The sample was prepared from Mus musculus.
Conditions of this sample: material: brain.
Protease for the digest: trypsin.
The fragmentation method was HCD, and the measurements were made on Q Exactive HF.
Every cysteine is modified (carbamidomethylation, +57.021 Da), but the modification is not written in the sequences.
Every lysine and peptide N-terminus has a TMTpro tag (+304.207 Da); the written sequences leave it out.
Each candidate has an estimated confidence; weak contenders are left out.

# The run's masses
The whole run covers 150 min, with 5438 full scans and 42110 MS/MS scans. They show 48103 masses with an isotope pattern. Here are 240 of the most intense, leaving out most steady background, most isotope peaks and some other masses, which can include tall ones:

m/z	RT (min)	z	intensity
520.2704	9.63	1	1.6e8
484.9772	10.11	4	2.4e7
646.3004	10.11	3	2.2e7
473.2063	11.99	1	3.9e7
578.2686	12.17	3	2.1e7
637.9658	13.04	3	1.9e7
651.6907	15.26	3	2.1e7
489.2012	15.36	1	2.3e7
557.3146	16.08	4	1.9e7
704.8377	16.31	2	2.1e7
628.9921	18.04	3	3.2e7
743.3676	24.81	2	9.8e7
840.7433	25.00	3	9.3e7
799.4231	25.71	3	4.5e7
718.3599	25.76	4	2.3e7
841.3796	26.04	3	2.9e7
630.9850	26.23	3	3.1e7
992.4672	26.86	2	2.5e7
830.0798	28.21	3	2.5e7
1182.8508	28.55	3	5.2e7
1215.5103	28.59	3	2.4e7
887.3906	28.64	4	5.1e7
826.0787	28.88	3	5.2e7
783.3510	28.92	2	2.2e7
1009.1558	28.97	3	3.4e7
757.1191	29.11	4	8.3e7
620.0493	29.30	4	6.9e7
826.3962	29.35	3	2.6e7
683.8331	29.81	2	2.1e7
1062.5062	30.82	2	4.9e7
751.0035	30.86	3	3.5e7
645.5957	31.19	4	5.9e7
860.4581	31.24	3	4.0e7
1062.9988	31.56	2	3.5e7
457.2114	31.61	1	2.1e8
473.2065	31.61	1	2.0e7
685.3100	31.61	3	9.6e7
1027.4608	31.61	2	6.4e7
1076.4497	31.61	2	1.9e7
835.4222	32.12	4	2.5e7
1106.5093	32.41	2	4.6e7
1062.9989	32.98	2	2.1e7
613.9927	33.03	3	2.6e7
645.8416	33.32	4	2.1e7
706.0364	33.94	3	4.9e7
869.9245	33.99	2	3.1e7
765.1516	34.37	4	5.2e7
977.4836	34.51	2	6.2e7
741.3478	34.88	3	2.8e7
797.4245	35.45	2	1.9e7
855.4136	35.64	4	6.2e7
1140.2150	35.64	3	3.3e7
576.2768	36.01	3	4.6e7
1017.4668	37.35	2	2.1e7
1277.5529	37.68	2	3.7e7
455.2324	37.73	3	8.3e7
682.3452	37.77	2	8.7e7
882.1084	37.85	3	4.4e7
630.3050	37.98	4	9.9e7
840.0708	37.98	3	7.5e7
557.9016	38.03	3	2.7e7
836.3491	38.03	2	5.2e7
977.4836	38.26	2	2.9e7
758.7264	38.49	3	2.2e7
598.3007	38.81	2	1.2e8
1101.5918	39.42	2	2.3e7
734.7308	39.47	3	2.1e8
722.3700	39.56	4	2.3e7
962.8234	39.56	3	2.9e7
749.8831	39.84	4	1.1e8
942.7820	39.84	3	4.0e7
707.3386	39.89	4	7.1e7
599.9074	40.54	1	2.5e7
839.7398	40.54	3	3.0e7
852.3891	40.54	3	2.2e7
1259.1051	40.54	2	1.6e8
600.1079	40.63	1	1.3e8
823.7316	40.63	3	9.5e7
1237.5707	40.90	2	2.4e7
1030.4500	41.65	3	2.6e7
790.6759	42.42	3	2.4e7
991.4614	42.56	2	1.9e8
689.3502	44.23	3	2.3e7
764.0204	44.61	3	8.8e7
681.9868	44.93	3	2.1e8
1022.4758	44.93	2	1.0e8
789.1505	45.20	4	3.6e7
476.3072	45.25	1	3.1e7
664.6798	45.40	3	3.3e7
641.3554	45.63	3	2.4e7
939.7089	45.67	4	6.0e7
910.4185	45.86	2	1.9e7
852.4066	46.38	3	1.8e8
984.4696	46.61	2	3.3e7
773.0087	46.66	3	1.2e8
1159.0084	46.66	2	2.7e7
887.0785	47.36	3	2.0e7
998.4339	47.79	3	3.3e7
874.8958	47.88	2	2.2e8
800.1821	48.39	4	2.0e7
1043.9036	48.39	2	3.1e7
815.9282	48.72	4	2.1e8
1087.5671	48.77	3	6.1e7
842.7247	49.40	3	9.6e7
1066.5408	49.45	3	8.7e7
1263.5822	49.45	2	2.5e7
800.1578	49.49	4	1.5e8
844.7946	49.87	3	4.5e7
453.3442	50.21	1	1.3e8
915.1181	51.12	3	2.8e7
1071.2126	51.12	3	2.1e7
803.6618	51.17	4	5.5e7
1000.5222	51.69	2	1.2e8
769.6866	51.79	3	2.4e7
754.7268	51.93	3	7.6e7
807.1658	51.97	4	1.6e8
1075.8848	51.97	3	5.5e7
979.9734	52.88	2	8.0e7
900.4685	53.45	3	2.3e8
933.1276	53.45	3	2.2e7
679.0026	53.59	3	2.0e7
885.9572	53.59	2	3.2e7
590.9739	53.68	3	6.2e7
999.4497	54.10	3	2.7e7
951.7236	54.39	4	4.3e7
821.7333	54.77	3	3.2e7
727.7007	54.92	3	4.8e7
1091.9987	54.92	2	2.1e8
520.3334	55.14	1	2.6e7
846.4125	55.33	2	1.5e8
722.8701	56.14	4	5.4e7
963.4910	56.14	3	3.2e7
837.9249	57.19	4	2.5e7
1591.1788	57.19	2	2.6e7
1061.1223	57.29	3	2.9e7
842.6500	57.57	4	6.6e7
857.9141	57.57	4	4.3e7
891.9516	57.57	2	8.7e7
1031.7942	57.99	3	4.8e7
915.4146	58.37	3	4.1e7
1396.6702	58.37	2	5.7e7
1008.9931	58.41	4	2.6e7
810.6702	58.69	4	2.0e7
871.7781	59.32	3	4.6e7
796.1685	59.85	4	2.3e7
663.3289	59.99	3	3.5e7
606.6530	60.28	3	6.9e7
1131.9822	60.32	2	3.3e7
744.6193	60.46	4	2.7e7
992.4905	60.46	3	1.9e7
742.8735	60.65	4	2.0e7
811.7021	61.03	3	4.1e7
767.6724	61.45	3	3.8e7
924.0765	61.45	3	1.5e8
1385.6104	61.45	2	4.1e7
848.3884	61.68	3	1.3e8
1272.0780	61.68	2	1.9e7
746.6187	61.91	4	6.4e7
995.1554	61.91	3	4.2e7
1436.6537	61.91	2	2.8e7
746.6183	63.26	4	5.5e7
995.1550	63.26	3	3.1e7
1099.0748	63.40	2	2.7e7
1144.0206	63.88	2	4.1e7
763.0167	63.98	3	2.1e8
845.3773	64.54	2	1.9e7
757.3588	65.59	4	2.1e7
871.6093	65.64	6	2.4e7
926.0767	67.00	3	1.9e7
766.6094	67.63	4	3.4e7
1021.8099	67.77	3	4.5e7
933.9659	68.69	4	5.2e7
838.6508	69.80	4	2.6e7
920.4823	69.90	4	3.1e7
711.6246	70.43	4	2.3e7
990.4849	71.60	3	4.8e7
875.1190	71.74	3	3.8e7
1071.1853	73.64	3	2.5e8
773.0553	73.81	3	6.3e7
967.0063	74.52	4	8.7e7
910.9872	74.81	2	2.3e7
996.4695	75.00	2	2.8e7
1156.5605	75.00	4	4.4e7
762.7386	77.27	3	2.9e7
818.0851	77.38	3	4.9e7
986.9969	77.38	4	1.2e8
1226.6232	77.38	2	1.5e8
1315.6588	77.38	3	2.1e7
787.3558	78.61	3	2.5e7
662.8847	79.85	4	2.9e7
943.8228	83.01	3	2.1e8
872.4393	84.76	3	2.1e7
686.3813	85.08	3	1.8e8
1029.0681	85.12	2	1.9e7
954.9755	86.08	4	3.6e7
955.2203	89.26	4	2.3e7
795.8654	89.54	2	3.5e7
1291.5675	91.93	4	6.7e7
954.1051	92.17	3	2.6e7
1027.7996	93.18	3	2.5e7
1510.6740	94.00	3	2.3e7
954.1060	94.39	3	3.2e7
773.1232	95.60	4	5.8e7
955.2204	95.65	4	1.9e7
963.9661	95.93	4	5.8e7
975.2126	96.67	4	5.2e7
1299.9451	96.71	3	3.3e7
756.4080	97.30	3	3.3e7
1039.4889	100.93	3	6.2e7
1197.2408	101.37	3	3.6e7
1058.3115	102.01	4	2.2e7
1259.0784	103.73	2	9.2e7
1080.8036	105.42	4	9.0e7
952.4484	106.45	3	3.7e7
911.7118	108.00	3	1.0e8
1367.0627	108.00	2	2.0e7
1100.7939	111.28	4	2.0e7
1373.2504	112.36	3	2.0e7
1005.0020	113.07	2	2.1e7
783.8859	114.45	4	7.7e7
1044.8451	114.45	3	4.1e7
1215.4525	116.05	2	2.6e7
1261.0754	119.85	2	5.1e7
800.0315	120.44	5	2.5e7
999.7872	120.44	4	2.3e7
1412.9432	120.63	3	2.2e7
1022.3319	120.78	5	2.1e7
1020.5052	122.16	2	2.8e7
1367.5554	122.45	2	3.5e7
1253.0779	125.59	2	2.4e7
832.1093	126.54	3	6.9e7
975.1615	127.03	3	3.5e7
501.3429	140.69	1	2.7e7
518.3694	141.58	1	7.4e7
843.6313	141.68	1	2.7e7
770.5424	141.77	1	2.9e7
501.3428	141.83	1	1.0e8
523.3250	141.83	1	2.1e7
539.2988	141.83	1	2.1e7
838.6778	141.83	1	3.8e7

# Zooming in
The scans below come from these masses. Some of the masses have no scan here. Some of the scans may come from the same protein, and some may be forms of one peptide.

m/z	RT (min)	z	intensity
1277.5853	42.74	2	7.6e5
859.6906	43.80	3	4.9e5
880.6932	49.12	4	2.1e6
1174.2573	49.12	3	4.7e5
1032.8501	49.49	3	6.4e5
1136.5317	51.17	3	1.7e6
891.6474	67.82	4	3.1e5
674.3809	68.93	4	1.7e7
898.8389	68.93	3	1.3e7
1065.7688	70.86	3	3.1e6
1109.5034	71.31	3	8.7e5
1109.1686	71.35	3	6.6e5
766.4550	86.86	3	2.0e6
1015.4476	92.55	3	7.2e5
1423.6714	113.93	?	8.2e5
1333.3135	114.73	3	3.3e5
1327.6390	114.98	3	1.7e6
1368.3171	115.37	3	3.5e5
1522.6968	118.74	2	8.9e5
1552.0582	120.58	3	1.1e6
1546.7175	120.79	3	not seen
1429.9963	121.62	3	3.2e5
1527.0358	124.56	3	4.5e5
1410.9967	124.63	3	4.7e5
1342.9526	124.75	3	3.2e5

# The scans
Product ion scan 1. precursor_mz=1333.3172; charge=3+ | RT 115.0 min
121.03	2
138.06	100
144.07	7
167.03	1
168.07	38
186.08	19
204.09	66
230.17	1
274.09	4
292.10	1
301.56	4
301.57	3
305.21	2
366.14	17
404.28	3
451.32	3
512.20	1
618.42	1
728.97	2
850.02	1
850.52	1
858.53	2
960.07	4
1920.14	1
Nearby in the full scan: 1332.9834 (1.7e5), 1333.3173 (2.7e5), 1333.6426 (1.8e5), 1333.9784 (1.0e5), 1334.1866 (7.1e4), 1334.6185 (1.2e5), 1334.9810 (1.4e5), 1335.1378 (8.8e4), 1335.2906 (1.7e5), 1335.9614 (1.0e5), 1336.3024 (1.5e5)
Possible peptides:
* VLTLANFTTK with an N-glycan of about 2280 Da, composition not settled, taking the precursor as the M+2 isotope peak (confidence 90%)
Protein: Thy-1 membrane glycoprotein (Thy1, P01831)
Marked peaks: 138.06 = oxonium HexNAc fragment | 144.07 = oxonium HexNAc fragment | 168.07 = oxonium HexNAc-2H2O | 186.08 = oxonium HexNAc-H2O | 204.09 = oxonium HexNAc | 305.21 = cleaved tag | 366.14 = oxonium HexHexNAc | 404.28 = b1 | 451.32 = y1 | 512.20 = oxonium HexHexNAcFuc | 618.42 = b3 | 858.53 = Y0(2+) | 960.07 = Y1(2+)

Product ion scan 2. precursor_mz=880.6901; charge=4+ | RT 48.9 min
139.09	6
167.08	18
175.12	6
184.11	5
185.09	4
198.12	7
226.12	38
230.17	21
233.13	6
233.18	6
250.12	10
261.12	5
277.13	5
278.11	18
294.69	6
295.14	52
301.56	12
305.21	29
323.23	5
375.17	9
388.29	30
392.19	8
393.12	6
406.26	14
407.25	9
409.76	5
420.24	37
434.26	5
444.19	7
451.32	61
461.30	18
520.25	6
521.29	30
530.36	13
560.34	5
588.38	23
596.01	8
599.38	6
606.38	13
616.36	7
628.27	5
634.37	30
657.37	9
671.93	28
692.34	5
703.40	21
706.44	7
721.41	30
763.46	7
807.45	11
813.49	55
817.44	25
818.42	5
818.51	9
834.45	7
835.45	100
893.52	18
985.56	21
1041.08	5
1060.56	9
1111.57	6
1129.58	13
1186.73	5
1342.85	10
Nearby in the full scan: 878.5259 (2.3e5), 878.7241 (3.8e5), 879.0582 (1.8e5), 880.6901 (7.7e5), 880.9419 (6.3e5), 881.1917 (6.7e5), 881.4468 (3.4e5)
Possible peptides:
* DTLSNPQS(ph)PQPSPYNS(ph)PKPQHK (confidence 90%)
* DTLSNPQSPQPS(ph)PYNS(ph)PKPQHK (confidence 10%)
Positional isomers that this scan does not fully resolve.
Protein: E3 ubiquitin-protein ligase NEDD4-like (Nedd4l, Q8CFI0)
Marked peaks (first sequence): 167.08 = int. PS-18 | 185.09 = int. PS | 198.12 = int. PQ-28 | 226.12 = int. PQ | 233.13 = int. PY-28 | 250.12 = int. YN-28 | 261.12 = int. PY | 278.11 = int. YN | 294.69 = y2(2+) | 305.21 = cleaved tag | 375.17 = int. PYN | 393.12 = int. PQS(ph) | 407.25 = y4(2+) | 420.24 = b1 | 451.32 = y1 | 521.29 = b2 | 530.36 = int. PK | 588.38 = y2 | 606.38 = a3 | 616.36 = b3-18 | 634.37 = b3 | 671.93 = y6(2+) | 703.40 = b4-18 | 706.44 = y7-98(2+) | 721.41 = b4 | 763.46 = y8-98(2+) | 807.45 = a5 | 813.49 = y4 | 817.44 = b5-18 | 818.42 = b5-17 | 835.45 = b5 | 893.52 = y10-98(2+) | 985.56 = y12-98(2+) | 1060.56 = b7 | 1129.58 = b8-98 | 1342.85 = y6

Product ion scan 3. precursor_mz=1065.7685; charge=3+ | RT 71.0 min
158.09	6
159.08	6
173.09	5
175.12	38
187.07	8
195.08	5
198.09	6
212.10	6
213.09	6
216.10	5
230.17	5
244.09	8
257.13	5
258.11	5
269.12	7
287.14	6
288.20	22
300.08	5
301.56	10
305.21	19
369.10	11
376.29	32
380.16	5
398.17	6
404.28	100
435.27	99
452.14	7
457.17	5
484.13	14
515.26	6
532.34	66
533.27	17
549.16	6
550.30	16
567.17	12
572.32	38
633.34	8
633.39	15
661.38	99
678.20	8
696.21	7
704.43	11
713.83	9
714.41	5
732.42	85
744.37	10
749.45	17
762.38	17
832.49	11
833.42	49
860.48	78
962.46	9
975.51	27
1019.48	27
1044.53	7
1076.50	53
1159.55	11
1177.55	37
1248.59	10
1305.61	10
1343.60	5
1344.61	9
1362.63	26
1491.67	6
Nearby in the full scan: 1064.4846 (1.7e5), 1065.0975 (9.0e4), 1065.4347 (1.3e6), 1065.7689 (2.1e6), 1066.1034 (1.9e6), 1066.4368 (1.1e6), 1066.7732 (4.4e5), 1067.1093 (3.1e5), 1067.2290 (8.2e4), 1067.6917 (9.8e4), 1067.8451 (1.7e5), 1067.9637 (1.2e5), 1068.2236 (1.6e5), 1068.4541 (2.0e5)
Possible peptides:
* VQEAQDSDSDT(ph)EGGAT(ph)GGEAEM(ox)DFLR (confidence 35%)
* VQEAQDS(ph)DS(ph)DTEGGATGGEAEM(ox)DFLR (confidence 10%)
* VQEAQDSDS(ph)DTEGGAT(ph)GGEAEM(ox)DFLR (confidence 10%)
* VQEAQDSDS(ph)DT(ph)EGGATGGEAEM(ox)DFLR (confidence 10%)
Positional isomers that this scan does not fully resolve.
Protein: NAD-dependent protein deacetylase sirtuin-2 (Sirt2, Q8VDQ8), if the peptide is right
Marked peaks (first sequence): 158.09 = y1-17 | 159.08 = int. EG-28 | 175.12 = y1 | 187.07 = int. EG | 216.10 = int. QD-28 | 244.09 = int. QD | 258.11 = int. QE | 288.20 = y2 | 305.21 = cleaved tag | 376.29 = a1 | 404.28 = b1 | 435.27 = y3 | 532.34 = b2 | 533.27 = y4-17 | 550.30 = y4 | 633.34 = y5-64 | 633.39 = a3 | 661.38 = b3 | 704.43 = a4 | 714.41 = b4-18 | 732.42 = b4 | 762.38 = y6-64 | 832.49 = a5 | 833.42 = y7-64 | 860.48 = b5 | 962.46 = y8-64 | 975.51 = b6 | 1019.48 = y9-64 | 1044.53 = b7-18 | 1076.50 = y10-64 | 1159.55 = b8-18

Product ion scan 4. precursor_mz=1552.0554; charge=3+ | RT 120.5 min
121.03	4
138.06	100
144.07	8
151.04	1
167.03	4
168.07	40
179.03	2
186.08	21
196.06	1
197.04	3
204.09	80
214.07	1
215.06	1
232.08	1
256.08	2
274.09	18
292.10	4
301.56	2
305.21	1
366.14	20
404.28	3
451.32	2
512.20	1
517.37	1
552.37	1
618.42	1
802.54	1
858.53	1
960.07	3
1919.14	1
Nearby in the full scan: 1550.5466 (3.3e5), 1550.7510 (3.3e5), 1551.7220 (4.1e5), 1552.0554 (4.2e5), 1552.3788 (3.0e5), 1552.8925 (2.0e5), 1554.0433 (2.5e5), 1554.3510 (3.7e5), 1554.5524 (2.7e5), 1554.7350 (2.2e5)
Possible peptides:
* VLTLANFTTK plus an N-glycan near 2936 Da; its composition is open, taking the precursor as the M+2 isotope peak (confidence 90%)
Protein: Thy-1 membrane glycoprotein (Thy1, P01831)
Marked peaks: 138.06 = oxonium HexNAc fragment | 144.07 = oxonium HexNAc fragment | 168.07 = oxonium HexNAc-2H2O | 186.08 = oxonium HexNAc-H2O | 204.09 = oxonium HexNAc | 274.09 = oxonium NeuAc-H2O | 292.10 = oxonium NeuAc | 305.21 = cleaved tag | 366.14 = oxonium HexHexNAc | 404.28 = b1 | 451.32 = y1 | 512.20 = oxonium HexHexNAcFuc | 517.37 = b2 | 552.37 = y2 | 618.42 = b3 | 802.54 = b5 | 858.53 = Y0(2+) | 960.07 = Y1(2+) | 1919.14 = Y1

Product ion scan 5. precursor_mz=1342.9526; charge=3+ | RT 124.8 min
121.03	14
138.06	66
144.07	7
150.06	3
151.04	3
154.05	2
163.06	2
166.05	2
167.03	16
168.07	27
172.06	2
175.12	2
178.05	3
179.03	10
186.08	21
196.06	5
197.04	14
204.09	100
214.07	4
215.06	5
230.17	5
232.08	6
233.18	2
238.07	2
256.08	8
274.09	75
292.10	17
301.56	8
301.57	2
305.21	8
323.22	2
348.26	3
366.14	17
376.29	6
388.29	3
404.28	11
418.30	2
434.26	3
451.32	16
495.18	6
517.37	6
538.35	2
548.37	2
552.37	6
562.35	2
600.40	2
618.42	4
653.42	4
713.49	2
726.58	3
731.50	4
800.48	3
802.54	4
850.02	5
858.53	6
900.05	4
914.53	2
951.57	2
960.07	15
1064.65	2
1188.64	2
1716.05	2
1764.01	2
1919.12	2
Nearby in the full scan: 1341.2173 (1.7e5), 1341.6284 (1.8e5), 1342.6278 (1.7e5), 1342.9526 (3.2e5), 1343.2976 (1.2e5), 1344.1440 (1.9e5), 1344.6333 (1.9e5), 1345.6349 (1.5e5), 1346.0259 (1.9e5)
Possible peptides:
* VLTLANFTTK, glycosylated (about 2310 Da of glycan, composition uncertain), taking the precursor as the M+1 isotope peak (confidence 90%)
Protein: Thy-1 membrane glycoprotein (Thy1, P01831)
Marked peaks: 138.06 = oxonium HexNAc fragment | 144.07 = oxonium HexNAc fragment | 168.07 = oxonium HexNAc-2H2O | 186.08 = oxonium HexNAc-H2O | 204.09 = oxonium HexNAc | 274.09 = oxonium NeuAc-H2O | 292.10 = oxonium NeuAc | 305.21 = cleaved tag | 366.14 = oxonium HexHexNAc | 376.29 = a1 | 404.28 = b1 | 451.32 = y1 | 517.37 = b2 | 552.37 = y2 | 600.40 = b3-18 | 618.42 = b3 | 653.42 = y3 | 713.49 = b4-18 | 731.50 = b4 | 800.48 = y4 | 802.54 = b5 | 858.53 = Y0(2+) | 914.53 = y5 | 960.07 = Y1(2+) | 1716.05 = Y0 | 1919.12 = Y1

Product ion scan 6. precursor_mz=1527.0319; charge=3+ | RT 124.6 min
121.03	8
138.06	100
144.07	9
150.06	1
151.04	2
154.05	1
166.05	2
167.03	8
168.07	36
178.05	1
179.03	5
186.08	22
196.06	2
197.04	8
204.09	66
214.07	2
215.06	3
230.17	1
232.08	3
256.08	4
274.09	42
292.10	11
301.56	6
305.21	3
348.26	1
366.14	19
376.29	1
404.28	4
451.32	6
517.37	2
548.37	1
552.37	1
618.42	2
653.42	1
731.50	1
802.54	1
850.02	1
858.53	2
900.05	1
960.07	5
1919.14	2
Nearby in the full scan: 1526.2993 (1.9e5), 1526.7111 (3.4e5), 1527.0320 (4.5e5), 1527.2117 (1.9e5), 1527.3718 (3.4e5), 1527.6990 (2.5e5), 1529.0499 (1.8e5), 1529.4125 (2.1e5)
Possible peptides:
* VLTLAN(HexNAc5Hex6NeuAc3)FTTK via the M+2 peak (confidence 90%)
Protein: Thy-1 membrane glycoprotein (Thy1, P01831)
Marked peaks: 138.06 = oxonium HexNAc fragment | 144.07 = oxonium HexNAc fragment | 168.07 = oxonium HexNAc-2H2O | 186.08 = oxonium HexNAc-H2O | 204.09 = oxonium HexNAc | 274.09 = oxonium NeuAc-H2O | 292.10 = oxonium NeuAc | 305.21 = cleaved tag | 366.14 = oxonium HexHexNAc | 376.29 = a1 | 404.28 = b1 | 451.32 = y1 | 517.37 = b2 | 552.37 = y2 | 618.42 = b3 | 653.42 = y3 | 731.50 = b4 | 802.54 = b5 | 858.53 = Y0(2+) | 960.07 = Y1(2+) | 1919.14 = Y1

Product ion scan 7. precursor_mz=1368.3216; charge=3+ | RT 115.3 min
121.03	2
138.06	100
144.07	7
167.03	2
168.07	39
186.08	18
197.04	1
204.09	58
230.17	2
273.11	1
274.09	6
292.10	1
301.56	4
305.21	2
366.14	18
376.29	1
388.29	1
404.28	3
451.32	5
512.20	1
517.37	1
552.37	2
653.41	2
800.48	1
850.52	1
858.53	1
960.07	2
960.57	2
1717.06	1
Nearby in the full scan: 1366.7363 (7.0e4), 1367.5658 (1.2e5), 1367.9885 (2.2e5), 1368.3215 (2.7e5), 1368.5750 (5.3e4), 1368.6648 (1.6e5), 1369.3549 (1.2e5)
Possible peptides:
* VLTLANFTTK with an N-glycan of about 2385 Da, composition not settled, taking the precursor as the M+2 isotope peak (confidence 90%)
Protein: Thy-1 membrane glycoprotein (Thy1, P01831)
Marked peaks: 138.06 = oxonium HexNAc fragment | 144.07 = oxonium HexNAc fragment | 168.07 = oxonium HexNAc-2H2O | 186.08 = oxonium HexNAc-H2O | 204.09 = oxonium HexNAc | 305.21 = cleaved tag | 366.14 = oxonium HexHexNAc | 376.29 = a1 | 404.28 = b1 | 451.32 = y1 | 512.20 = oxonium HexHexNAcFuc | 517.37 = b2 | 552.37 = y2 | 653.41 = y3 | 800.48 = y4 | 858.53 = Y0(2+) | 960.07 = Y1(2+) | 960.57 = Y1(2+) 13C

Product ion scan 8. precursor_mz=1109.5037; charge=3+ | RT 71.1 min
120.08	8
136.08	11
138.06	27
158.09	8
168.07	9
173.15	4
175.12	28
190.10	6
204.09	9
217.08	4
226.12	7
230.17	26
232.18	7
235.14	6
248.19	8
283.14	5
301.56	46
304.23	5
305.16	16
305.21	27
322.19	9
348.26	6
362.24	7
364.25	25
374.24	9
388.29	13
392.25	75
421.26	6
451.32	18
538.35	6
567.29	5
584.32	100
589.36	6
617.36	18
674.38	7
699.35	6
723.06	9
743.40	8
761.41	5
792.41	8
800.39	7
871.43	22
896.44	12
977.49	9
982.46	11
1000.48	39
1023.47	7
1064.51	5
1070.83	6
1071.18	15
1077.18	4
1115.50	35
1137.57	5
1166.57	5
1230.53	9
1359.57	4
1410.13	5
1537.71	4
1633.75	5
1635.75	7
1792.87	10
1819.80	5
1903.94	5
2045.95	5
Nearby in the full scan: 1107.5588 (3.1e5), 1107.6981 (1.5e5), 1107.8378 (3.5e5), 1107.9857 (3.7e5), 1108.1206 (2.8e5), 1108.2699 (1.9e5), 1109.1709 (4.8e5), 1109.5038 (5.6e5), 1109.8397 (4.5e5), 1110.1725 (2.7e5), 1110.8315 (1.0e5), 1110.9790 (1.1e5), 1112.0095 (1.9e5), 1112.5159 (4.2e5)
Possible peptides:
* SPQGSSESTS(ph)SDKEDDEATDYVFR via the M+1 peak (confidence 30%)
* SPQGSSESTSS(ph)DKEDDEATDYVFR via the M+1 peak (confidence 30%)
* SPQGSSEST(ph)SSDKEDDEATDYVFR via the M+1 peak (confidence 25%)
* SPQGSSES(ph)TSSDKEDDEATDYVFR via the M+1 peak (confidence 10%)
Positional isomers that this scan does not fully resolve.
Protein: Small G protein signaling modulator 1 (Sgsm1, Q8BPQ7)
Marked peaks (first sequence): 120.08 = immonium F | 136.08 = immonium Y | 158.09 = y1-17 | 175.12 = y1 | 217.08 = int. SE | 226.12 = int. PQ | 283.14 = int. PQG | 305.16 = y2-17 | 305.21 = cleaved tag | 322.19 = y2 | 364.25 = a1 | 392.25 = b1 | 421.26 = y3 | 567.29 = y4-17 | 584.32 = y4 | 589.36 = a3 | 617.36 = b3 | 674.38 = b4 | 699.35 = y5 | 743.40 = b5-18 | 761.41 = b5 | 792.41 = int. DKED | 800.39 = y6 | 871.43 = y7 | 896.44 = y12(2+) | 977.49 = b7 | 982.46 = y8-18 | 1000.48 = y8 | 1064.51 = b8 | 1115.50 = y9 | 1230.53 = y10 | 1359.57 = y11

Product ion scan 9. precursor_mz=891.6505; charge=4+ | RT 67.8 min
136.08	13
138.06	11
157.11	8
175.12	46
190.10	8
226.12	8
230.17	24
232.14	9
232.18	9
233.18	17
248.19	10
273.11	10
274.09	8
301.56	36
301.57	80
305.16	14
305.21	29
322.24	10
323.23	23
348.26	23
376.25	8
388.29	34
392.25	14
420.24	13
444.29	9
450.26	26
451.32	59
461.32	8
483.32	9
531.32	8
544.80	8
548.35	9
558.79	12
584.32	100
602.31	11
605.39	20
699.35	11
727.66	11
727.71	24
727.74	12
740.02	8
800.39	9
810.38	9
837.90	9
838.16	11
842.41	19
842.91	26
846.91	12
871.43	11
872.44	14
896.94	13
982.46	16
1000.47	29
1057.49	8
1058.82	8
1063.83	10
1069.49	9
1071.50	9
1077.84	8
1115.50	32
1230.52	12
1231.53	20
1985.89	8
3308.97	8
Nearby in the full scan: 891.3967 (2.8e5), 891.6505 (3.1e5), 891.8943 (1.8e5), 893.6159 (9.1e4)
Possible peptides:
* RSPQGS(ph)SES(ph)TSSDKEDDEATDYVFR via the M+2 peak (confidence 20%)
* RSPQGS(ph)SESTSS(ph)DKEDDEATDYVFR via the M+2 peak (confidence 20%)
* RSPQGS(ph)S(ph)ESTSSDKEDDEATDYVFR via the M+2 peak (confidence 15%)
* RSPQGS(ph)SESTS(ph)SDKEDDEATDYVFR via the M+2 peak (confidence 15%)
Positional isomers that this scan does not fully resolve.
Protein: Small G protein signaling modulator 1 (Sgsm1, Q8BPQ7), if the peptide is right
Marked peaks (first sequence): 136.08 = immonium Y | 157.11 = y1-18 | 175.12 = y1 | 305.16 = y2-17 | 305.21 = cleaved tag | 450.26 = b6-98(2+) | 461.32 = b1 | 531.32 = b2-17 | 548.35 = b2 | 584.32 = y4 | 699.35 = y5 | 800.39 = y6 | 871.43 = y7 | 872.44 = y7 13C | 982.46 = y8-18 | 1000.47 = y8 | 1115.50 = y9 | 1230.52 = y10 | 1231.53 = y10 13C

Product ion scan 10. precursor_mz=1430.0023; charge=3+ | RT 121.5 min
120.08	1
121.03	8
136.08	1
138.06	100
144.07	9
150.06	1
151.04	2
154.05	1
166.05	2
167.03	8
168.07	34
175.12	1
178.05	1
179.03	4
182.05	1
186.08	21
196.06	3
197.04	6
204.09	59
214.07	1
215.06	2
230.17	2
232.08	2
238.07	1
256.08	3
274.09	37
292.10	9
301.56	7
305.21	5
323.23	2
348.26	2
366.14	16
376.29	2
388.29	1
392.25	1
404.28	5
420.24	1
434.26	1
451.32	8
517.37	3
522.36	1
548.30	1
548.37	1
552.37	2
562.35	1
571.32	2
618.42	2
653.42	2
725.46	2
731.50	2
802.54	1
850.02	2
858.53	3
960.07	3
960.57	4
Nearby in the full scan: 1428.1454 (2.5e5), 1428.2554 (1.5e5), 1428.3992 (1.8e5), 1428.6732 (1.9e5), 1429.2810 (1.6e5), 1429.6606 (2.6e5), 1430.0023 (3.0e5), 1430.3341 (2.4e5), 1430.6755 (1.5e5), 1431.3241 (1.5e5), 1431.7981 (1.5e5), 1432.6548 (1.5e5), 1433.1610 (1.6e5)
Possible peptides:
* VLTLAN(HexNAc5Hex6NeuAc2)FTTK via the M+2 peak (confidence 90%)
Protein: Thy-1 membrane glycoprotein (Thy1, P01831)
Marked peaks: 120.08 = immonium F | 138.06 = oxonium HexNAc fragment | 144.07 = oxonium HexNAc fragment | 168.07 = oxonium HexNAc-2H2O | 186.08 = oxonium HexNAc-H2O | 204.09 = oxonium HexNAc | 274.09 = oxonium NeuAc-H2O | 292.10 = oxonium NeuAc | 305.21 = cleaved tag | 366.14 = oxonium HexHexNAc | 376.29 = a1 | 404.28 = b1 | 451.32 = y1 | 517.37 = b2 | 552.37 = y2 | 618.42 = b3 | 653.42 = y3 | 731.50 = b4 | 802.54 = b5 | 858.53 = Y0(2+) | 960.07 = Y1(2+) | 960.57 = Y1(2+) 13C

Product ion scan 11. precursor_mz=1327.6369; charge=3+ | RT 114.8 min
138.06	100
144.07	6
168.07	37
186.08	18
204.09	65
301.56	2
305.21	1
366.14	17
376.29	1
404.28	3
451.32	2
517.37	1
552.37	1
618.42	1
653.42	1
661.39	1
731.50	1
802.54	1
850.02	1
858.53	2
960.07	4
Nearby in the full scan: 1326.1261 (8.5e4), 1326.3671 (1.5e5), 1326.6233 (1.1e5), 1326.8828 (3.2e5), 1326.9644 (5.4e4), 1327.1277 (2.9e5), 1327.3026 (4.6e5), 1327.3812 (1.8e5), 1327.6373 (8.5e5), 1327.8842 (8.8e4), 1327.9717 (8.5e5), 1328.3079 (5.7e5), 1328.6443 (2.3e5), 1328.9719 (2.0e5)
Possible peptides:
* VLTLANFTTK with an N-glycan of about 2264 Da, composition not settled, taking the precursor as the M+1 isotope peak (confidence 90%)
Protein: Thy-1 membrane glycoprotein (Thy1, P01831)
Marked peaks: 138.06 = oxonium HexNAc fragment | 144.07 = oxonium HexNAc fragment | 168.07 = oxonium HexNAc-2H2O | 186.08 = oxonium HexNAc-H2O | 204.09 = oxonium HexNAc | 305.21 = cleaved tag | 366.14 = oxonium HexHexNAc | 376.29 = a1 | 404.28 = b1 | 451.32 = y1 | 517.37 = b2 | 552.37 = y2 | 618.42 = b3 | 653.42 = y3 | 731.50 = b4 | 802.54 = b5 | 858.53 = Y0(2+) | 960.07 = Y1(2+)

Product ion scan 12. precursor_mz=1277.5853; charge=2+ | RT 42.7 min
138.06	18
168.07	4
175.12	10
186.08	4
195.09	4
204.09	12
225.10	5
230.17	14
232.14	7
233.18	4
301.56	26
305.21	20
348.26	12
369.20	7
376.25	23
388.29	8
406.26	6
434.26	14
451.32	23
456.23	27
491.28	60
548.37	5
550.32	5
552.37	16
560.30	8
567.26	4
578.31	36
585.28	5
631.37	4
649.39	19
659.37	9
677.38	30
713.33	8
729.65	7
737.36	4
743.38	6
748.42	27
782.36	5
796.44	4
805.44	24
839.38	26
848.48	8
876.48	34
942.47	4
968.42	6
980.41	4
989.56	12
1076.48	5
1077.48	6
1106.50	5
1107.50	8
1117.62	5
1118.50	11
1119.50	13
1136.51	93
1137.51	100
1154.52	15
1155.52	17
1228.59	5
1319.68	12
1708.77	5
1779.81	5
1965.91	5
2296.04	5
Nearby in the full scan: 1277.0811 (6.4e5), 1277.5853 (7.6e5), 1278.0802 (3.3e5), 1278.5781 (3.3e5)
Possible peptides:
* ADSVAGAIQSDPAEGS(ph)QESHGR via the M+1 peak (confidence 99%)
Protein: Receptor-type tyrosine-protein phosphatase N2 (Ptprn2, P80560)
Marked peaks: 175.12 = y1 | 195.09 = int. HG | 225.10 = int. SH | 232.14 = y2 | 305.21 = cleaved tag | 348.26 = a1 | 369.20 = y3 | 376.25 = b1 | 456.23 = y4 | 491.28 = b2 | 550.32 = a3 | 560.30 = b3-18 | 567.26 = y5-18 | 578.31 = b3 | 585.28 = y5 | 649.39 = a4 | 659.37 = b4-18 | 677.38 = b4 | 713.33 = y6 | 748.42 = b5 | 782.36 = y7-98 | 805.44 = b6 | 839.38 = y8-98 | 848.48 = a7 | 876.48 = b7 | 968.42 = y9-98 | 989.56 = b8 | 1117.62 = b9 | 1136.51 = y11-98 | 1137.51 = y11-98 13C | 1319.68 = b11

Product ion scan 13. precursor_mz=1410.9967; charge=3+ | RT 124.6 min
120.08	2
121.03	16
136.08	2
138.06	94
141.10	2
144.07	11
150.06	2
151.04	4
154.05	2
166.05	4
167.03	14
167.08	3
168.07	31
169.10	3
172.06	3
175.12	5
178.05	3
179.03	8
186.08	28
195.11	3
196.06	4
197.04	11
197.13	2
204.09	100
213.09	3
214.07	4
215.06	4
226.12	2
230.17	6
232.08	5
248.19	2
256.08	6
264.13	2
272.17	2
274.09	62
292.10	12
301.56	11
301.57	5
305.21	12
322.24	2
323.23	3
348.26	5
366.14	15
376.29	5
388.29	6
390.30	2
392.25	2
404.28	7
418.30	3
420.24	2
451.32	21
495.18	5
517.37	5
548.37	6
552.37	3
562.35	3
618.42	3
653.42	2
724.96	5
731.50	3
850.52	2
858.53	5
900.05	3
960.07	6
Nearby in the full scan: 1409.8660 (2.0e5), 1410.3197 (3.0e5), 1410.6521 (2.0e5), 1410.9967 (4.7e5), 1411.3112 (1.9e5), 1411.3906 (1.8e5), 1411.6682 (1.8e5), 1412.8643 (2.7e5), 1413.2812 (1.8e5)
Possible peptides:
* VLTLANFTTK, glycosylated (about 2515 Da of glycan, composition uncertain) (confidence 90%)
Protein: Thy-1 membrane glycoprotein (Thy1, P01831)
Marked peaks: 120.08 = immonium F | 138.06 = oxonium HexNAc fragment | 144.07 = oxonium HexNAc fragment | 168.07 = oxonium HexNAc-2H2O | 186.08 = oxonium HexNAc-H2O | 204.09 = oxonium HexNAc | 305.21 = cleaved tag | 366.14 = oxonium HexHexNAc | 376.29 = a1 | 404.28 = b1 | 451.32 = y1 | 517.37 = b2 | 552.37 = y2 | 618.42 = b3 | 653.42 = y3 | 731.50 = b4 | 858.53 = Y0(2+) | 960.07 = Y1(2+)

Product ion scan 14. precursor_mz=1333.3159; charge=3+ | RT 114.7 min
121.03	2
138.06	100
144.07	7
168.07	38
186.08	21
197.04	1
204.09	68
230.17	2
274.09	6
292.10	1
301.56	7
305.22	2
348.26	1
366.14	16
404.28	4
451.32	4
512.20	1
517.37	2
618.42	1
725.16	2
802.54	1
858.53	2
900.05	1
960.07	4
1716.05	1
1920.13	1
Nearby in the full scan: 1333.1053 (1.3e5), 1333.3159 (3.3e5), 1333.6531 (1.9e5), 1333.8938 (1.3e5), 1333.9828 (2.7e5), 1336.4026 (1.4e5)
Possible peptides:
* VLTLANFTTK, glycosylated (about 2280 Da of glycan, composition uncertain), taking the precursor as the M+2 isotope peak (confidence 90%)
Protein: Thy-1 membrane glycoprotein (Thy1, P01831)
Marked peaks: 138.06 = oxonium HexNAc fragment | 144.07 = oxonium HexNAc fragment | 168.07 = oxonium HexNAc-2H2O | 186.08 = oxonium HexNAc-H2O | 204.09 = oxonium HexNAc | 305.22 = cleaved tag | 366.14 = oxonium HexHexNAc | 404.28 = b1 | 451.32 = y1 | 512.20 = oxonium HexHexNAcFuc | 517.37 = b2 | 618.42 = b3 | 802.54 = b5 | 858.53 = Y0(2+) | 960.07 = Y1(2+) | 1716.05 = Y0

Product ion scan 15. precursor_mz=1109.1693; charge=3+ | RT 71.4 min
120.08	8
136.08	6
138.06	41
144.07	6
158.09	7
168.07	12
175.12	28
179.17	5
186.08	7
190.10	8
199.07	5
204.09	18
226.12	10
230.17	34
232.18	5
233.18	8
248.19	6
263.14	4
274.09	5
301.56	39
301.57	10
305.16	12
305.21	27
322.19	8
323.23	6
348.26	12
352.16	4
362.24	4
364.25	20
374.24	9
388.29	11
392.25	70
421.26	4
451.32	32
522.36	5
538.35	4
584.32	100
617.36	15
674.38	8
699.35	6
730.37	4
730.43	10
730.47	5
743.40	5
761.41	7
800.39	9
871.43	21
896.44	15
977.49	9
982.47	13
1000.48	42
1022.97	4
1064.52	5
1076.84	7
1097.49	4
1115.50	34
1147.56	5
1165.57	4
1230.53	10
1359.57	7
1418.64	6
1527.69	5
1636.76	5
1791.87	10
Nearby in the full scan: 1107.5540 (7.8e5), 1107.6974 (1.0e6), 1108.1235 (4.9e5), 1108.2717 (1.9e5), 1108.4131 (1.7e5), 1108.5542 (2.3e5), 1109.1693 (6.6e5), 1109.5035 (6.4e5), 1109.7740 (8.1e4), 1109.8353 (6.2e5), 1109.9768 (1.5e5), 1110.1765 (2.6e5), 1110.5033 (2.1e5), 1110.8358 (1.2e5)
Possible peptides:
* SPQGSSESTSS(ph)DKEDDEATDYVFR (confidence 50%)
* SPQGSSESTS(ph)SDKEDDEATDYVFR (confidence 40%)
Positional isomers that this scan does not fully resolve.
Protein: Small G protein signaling modulator 1 (Sgsm1, Q8BPQ7)
Marked peaks (first sequence): 120.08 = immonium F | 136.08 = immonium Y | 158.09 = y1-17 | 175.12 = y1 | 226.12 = int. PQ | 263.14 = int. YV | 305.16 = y2-17 | 305.21 = cleaved tag | 322.19 = y2 | 364.25 = a1 | 392.25 = b1 | 421.26 = y3 | 584.32 = y4 | 617.36 = b3 | 674.38 = b4 | 699.35 = y5 | 743.40 = b5-18 | 761.41 = b5 | 800.39 = y6 | 871.43 = y7 | 896.44 = y12(2+) | 977.49 = b7 | 982.47 = y8-18 | 1000.48 = y8 | 1064.52 = b8 | 1097.49 = y9-18 | 1115.50 = y9 | 1147.56 = b9-18 | 1165.57 = b9 | 1230.53 = y10 | 1359.57 = y11 | 1418.64 = y23-98(2+) | 1791.87 = y12

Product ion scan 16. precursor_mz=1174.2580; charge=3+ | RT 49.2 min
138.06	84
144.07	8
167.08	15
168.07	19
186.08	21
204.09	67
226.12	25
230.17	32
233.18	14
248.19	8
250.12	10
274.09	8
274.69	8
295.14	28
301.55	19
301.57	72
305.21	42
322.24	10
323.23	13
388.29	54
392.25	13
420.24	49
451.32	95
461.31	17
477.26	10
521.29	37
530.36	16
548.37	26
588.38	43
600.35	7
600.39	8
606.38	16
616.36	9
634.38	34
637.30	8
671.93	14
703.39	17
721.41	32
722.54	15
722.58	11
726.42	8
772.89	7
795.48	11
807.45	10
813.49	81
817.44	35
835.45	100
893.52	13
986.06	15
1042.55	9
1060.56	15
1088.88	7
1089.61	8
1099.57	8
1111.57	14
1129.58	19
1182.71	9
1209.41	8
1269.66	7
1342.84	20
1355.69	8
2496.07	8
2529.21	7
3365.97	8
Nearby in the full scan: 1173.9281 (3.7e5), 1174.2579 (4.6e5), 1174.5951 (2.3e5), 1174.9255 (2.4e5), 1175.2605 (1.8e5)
Possible peptides:
* DTLSNPQS(ph)PQPSPYNS(ph)PKPQHK via the M+1 peak (confidence 75%)
* DTLSNPQSPQPS(ph)PYNS(ph)PKPQHK via the M+1 peak (confidence 25%)
Positional isomers that this scan does not fully resolve.
Protein: E3 ubiquitin-protein ligase NEDD4-like (Nedd4l, Q8CFI0)
Marked peaks (first sequence): 226.12 = int. PQ | 305.21 = cleaved tag | 392.25 = a1 | 420.24 = b1 | 451.32 = y1 | 521.29 = b2 | 530.36 = int. PK | 588.38 = y2 | 606.38 = a3 | 616.36 = b3-18 | 634.38 = b3 | 671.93 = y6(2+) | 703.39 = b4-18 | 721.41 = b4 | 795.48 = y4-18 | 807.45 = a5 | 813.49 = y4 | 817.44 = b5-18 | 835.45 = b5 | 893.52 = y10-98(2+) | 1042.55 = b7-18 | 1060.56 = b7 | 1129.58 = b8-98 | 1342.84 = y6

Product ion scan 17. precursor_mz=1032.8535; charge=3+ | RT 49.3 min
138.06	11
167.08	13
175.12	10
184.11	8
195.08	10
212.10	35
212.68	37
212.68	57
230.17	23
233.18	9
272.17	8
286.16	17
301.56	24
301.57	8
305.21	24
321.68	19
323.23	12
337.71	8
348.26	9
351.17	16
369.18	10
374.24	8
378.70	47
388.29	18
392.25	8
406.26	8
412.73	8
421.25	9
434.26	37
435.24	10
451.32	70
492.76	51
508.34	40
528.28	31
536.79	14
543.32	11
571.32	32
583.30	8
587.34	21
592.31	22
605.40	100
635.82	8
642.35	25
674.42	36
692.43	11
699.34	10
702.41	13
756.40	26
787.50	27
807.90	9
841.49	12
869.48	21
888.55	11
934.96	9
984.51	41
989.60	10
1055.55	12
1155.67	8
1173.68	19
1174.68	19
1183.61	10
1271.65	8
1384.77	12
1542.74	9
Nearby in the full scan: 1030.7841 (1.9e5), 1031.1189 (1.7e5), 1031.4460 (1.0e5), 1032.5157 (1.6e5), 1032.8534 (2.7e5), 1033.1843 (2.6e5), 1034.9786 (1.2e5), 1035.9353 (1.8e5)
Possible peptides:
* EHANIDAQSGSQAPNPSTTIS(ph)PGK via the M+1 peak (confidence 98%)
Protein: NAD-dependent protein deacetylase sirtuin-2 (Sirt2, Q8VDQ8)
Marked peaks: 184.11 = int. PN-28 | 212.10 = int. PN | 286.16 = b2(2+) | 305.21 = cleaved tag | 321.68 = b3(2+) | 337.71 = y4-98(2+) | 378.70 = b4(2+) | 406.26 = a1 | 434.26 = b1 | 435.24 = b5(2+) | 451.32 = y1 | 492.76 = b6(2+) | 508.34 = y2 | 528.28 = b7(2+) | 543.32 = a2 | 571.32 = b2 | 583.30 = b8-18(2+) | 587.34 = y9-98(2+) | 592.31 = b8(2+) | 605.40 = y3 | 635.82 = b9(2+) | 642.35 = b3 | 674.42 = y4-98 | 756.40 = b4 | 787.50 = y5-98 | 841.49 = a5 | 869.48 = b5 | 888.55 = y6-98 | 984.51 = b6 | 989.60 = y7-98 | 1055.55 = b7 | 1173.68 = y9-98 | 1174.68 = y9-98 13C | 1183.61 = b8 | 1271.65 = y9 | 1384.77 = y11-98 | 1542.74 = b12

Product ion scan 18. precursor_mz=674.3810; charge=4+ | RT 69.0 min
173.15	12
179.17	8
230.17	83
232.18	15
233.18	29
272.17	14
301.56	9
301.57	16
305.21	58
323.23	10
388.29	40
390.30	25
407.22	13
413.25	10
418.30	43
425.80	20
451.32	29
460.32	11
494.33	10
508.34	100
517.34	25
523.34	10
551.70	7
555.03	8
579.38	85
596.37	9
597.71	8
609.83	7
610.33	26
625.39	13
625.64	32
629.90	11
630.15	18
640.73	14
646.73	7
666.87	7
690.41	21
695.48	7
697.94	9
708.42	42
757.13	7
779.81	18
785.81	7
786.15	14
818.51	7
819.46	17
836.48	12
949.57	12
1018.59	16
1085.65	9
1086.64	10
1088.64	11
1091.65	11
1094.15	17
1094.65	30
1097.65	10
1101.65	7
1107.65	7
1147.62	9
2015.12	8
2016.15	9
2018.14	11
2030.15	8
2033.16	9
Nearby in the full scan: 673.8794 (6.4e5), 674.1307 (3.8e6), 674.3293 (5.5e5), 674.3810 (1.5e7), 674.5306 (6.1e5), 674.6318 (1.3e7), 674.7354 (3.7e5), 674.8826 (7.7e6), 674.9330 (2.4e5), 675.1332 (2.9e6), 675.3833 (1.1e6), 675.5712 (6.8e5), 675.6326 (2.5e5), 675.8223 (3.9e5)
Possible peptides:
* LKS(ph)KES(ph)LQEAGK (confidence 99%)
Protein: Monocarboxylate transporter 1 (Slc16a1, P53986)
Marked peaks: 305.21 = cleaved tag | 390.30 = a1 | 418.30 = b1 | 425.80 = b2(2+) | 451.32 = y1 | 460.32 = b3-98(2+) | 508.34 = y2 | 579.38 = y3 | 690.41 = y4-18 | 708.42 = y4 | 819.46 = y5-17 | 836.48 = y5 | 949.57 = y6 | 1018.59 = y7-98 | 2018.14 = b9-98

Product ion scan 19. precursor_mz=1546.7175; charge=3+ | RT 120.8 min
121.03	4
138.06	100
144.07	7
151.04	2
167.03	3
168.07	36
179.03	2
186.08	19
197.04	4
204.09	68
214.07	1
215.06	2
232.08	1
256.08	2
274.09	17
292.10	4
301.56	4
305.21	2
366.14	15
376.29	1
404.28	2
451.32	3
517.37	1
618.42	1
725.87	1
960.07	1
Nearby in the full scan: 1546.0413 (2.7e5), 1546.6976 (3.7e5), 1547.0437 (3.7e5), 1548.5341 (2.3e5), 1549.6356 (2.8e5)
Possible peptides: no reliable match

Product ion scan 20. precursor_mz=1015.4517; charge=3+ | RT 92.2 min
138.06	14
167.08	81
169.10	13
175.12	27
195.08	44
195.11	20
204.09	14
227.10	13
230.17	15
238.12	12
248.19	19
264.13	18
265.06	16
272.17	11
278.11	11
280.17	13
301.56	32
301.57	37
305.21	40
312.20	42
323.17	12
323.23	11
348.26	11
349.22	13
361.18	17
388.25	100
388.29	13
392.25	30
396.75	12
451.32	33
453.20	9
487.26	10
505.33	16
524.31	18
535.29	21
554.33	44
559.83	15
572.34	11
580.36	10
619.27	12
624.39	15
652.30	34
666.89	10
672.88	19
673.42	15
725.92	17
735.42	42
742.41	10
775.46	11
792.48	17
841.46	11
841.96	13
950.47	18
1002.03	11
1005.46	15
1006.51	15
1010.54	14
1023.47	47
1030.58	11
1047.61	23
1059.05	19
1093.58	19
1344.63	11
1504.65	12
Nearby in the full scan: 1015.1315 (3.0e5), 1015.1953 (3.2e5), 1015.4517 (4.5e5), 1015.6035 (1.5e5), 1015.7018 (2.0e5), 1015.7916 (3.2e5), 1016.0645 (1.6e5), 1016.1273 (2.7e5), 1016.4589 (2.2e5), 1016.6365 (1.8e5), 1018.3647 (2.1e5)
Possible peptides:
* SLPAVFRPGDS(ph)S(ph)VEDGQSSEATTSR (confidence 55%)
* SLPAVFRPGDS(ph)SVEDGQS(ph)SEATTSR (confidence 10%)
* SLPAVFRPGDS(ph)SVEDGQSS(ph)EATTSR (confidence 10%)
* SLPAVFRPGDSS(ph)VEDGQS(ph)SEATTSR (confidence 5%)
Positional isomers that this scan does not fully resolve.
Protein: Small G protein signaling modulator 1 (Sgsm1, Q8BPQ7), if the peptide is right
Marked peaks (first sequence): 175.12 = y1 | 305.21 = cleaved tag | 392.25 = b1 | 505.33 = b2 | 535.29 = y5 | 672.88 = b10(2+) | 673.42 = b4 | 1005.46 = y10-18 | 1023.47 = y10

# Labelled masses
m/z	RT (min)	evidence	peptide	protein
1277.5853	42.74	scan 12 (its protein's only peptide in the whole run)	ADSVAGAIQSDPAEGS(ph)QESHGR via the M+1 peak	Ptprn2 (rests on one peptide)
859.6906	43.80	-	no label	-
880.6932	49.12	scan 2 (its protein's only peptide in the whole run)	DTLSNPQS(ph)PQPSPYNS(ph)PKPQHK (site uncertain)	Nedd4l (rests on one peptide)
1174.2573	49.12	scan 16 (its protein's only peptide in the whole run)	DTLSNPQS(ph)PQPSPYNS(ph)PKPQHK via the M+1 peak (site uncertain)	Nedd4l (rests on one peptide)
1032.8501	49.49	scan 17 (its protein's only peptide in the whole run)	EHANIDAQSGSQAPNPSTTIS(ph)PGK via the M+1 peak	Sirt2 (rests on one peptide)
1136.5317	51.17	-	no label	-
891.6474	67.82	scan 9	RSPQGS(ph)SES(ph)TSSDKEDDEATDYVFR via the M+2 peak (only a guess)	Sgsm1, if the peptide is right
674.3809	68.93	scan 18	LKS(ph)KES(ph)LQEAGK	Slc16a1
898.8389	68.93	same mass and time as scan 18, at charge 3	LKS(ph)KES(ph)LQEAGK	Slc16a1
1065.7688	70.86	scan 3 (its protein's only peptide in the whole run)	VQEAQDSDSDT(ph)EGGAT(ph)GGEAEM(ox)DFLR (only a guess)	Sirt2, if the peptide is right (rests on one peptide)
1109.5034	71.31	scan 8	SPQGSSESTS(ph)SDKEDDEATDYVFR via the M+1 peak (site uncertain)	Sgsm1
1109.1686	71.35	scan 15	SPQGSSESTSS(ph)DKEDDEATDYVFR (site uncertain)	Sgsm1
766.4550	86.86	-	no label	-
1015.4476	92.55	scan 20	SLPAVFRPGDS(ph)S(ph)VEDGQSSEATTSR (uncertain)	Sgsm1, if the peptide is right
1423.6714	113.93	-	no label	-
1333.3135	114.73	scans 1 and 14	VLTLANFTTK, glycosylated (about 2280 Da of glycan, composition uncertain), taking the precursor as the M+2 isotope peak	Thy1
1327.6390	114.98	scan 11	VLTLANFTTK carrying about 2264 Da of N-glycan of unsettled composition, taking the precursor as the M+1 isotope peak	Thy1
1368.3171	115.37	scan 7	VLTLANFTTK with an N-glycan of about 2385 Da, composition not settled, taking the precursor as the M+2 isotope peak	Thy1
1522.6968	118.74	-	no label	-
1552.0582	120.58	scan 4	VLTLANFTTK carrying about 2936 Da of N-glycan of unsettled composition, taking the precursor as the M+2 isotope peak	Thy1
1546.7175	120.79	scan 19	no label	-
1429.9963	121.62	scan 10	VLTLAN(HexNAc5Hex6NeuAc2)FTTK via the M+2 peak	Thy1
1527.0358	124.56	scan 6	VLTLAN(HexNAc5Hex6NeuAc3)FTTK via the M+2 peak	Thy1
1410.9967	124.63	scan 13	VLTLANFTTK carrying about 2515 Da of N-glycan of unsettled composition	Thy1
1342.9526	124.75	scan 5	VLTLANFTTK plus an N-glycan near 2310 Da; its composition is open, taking the precursor as the M+1 isotope peak	Thy1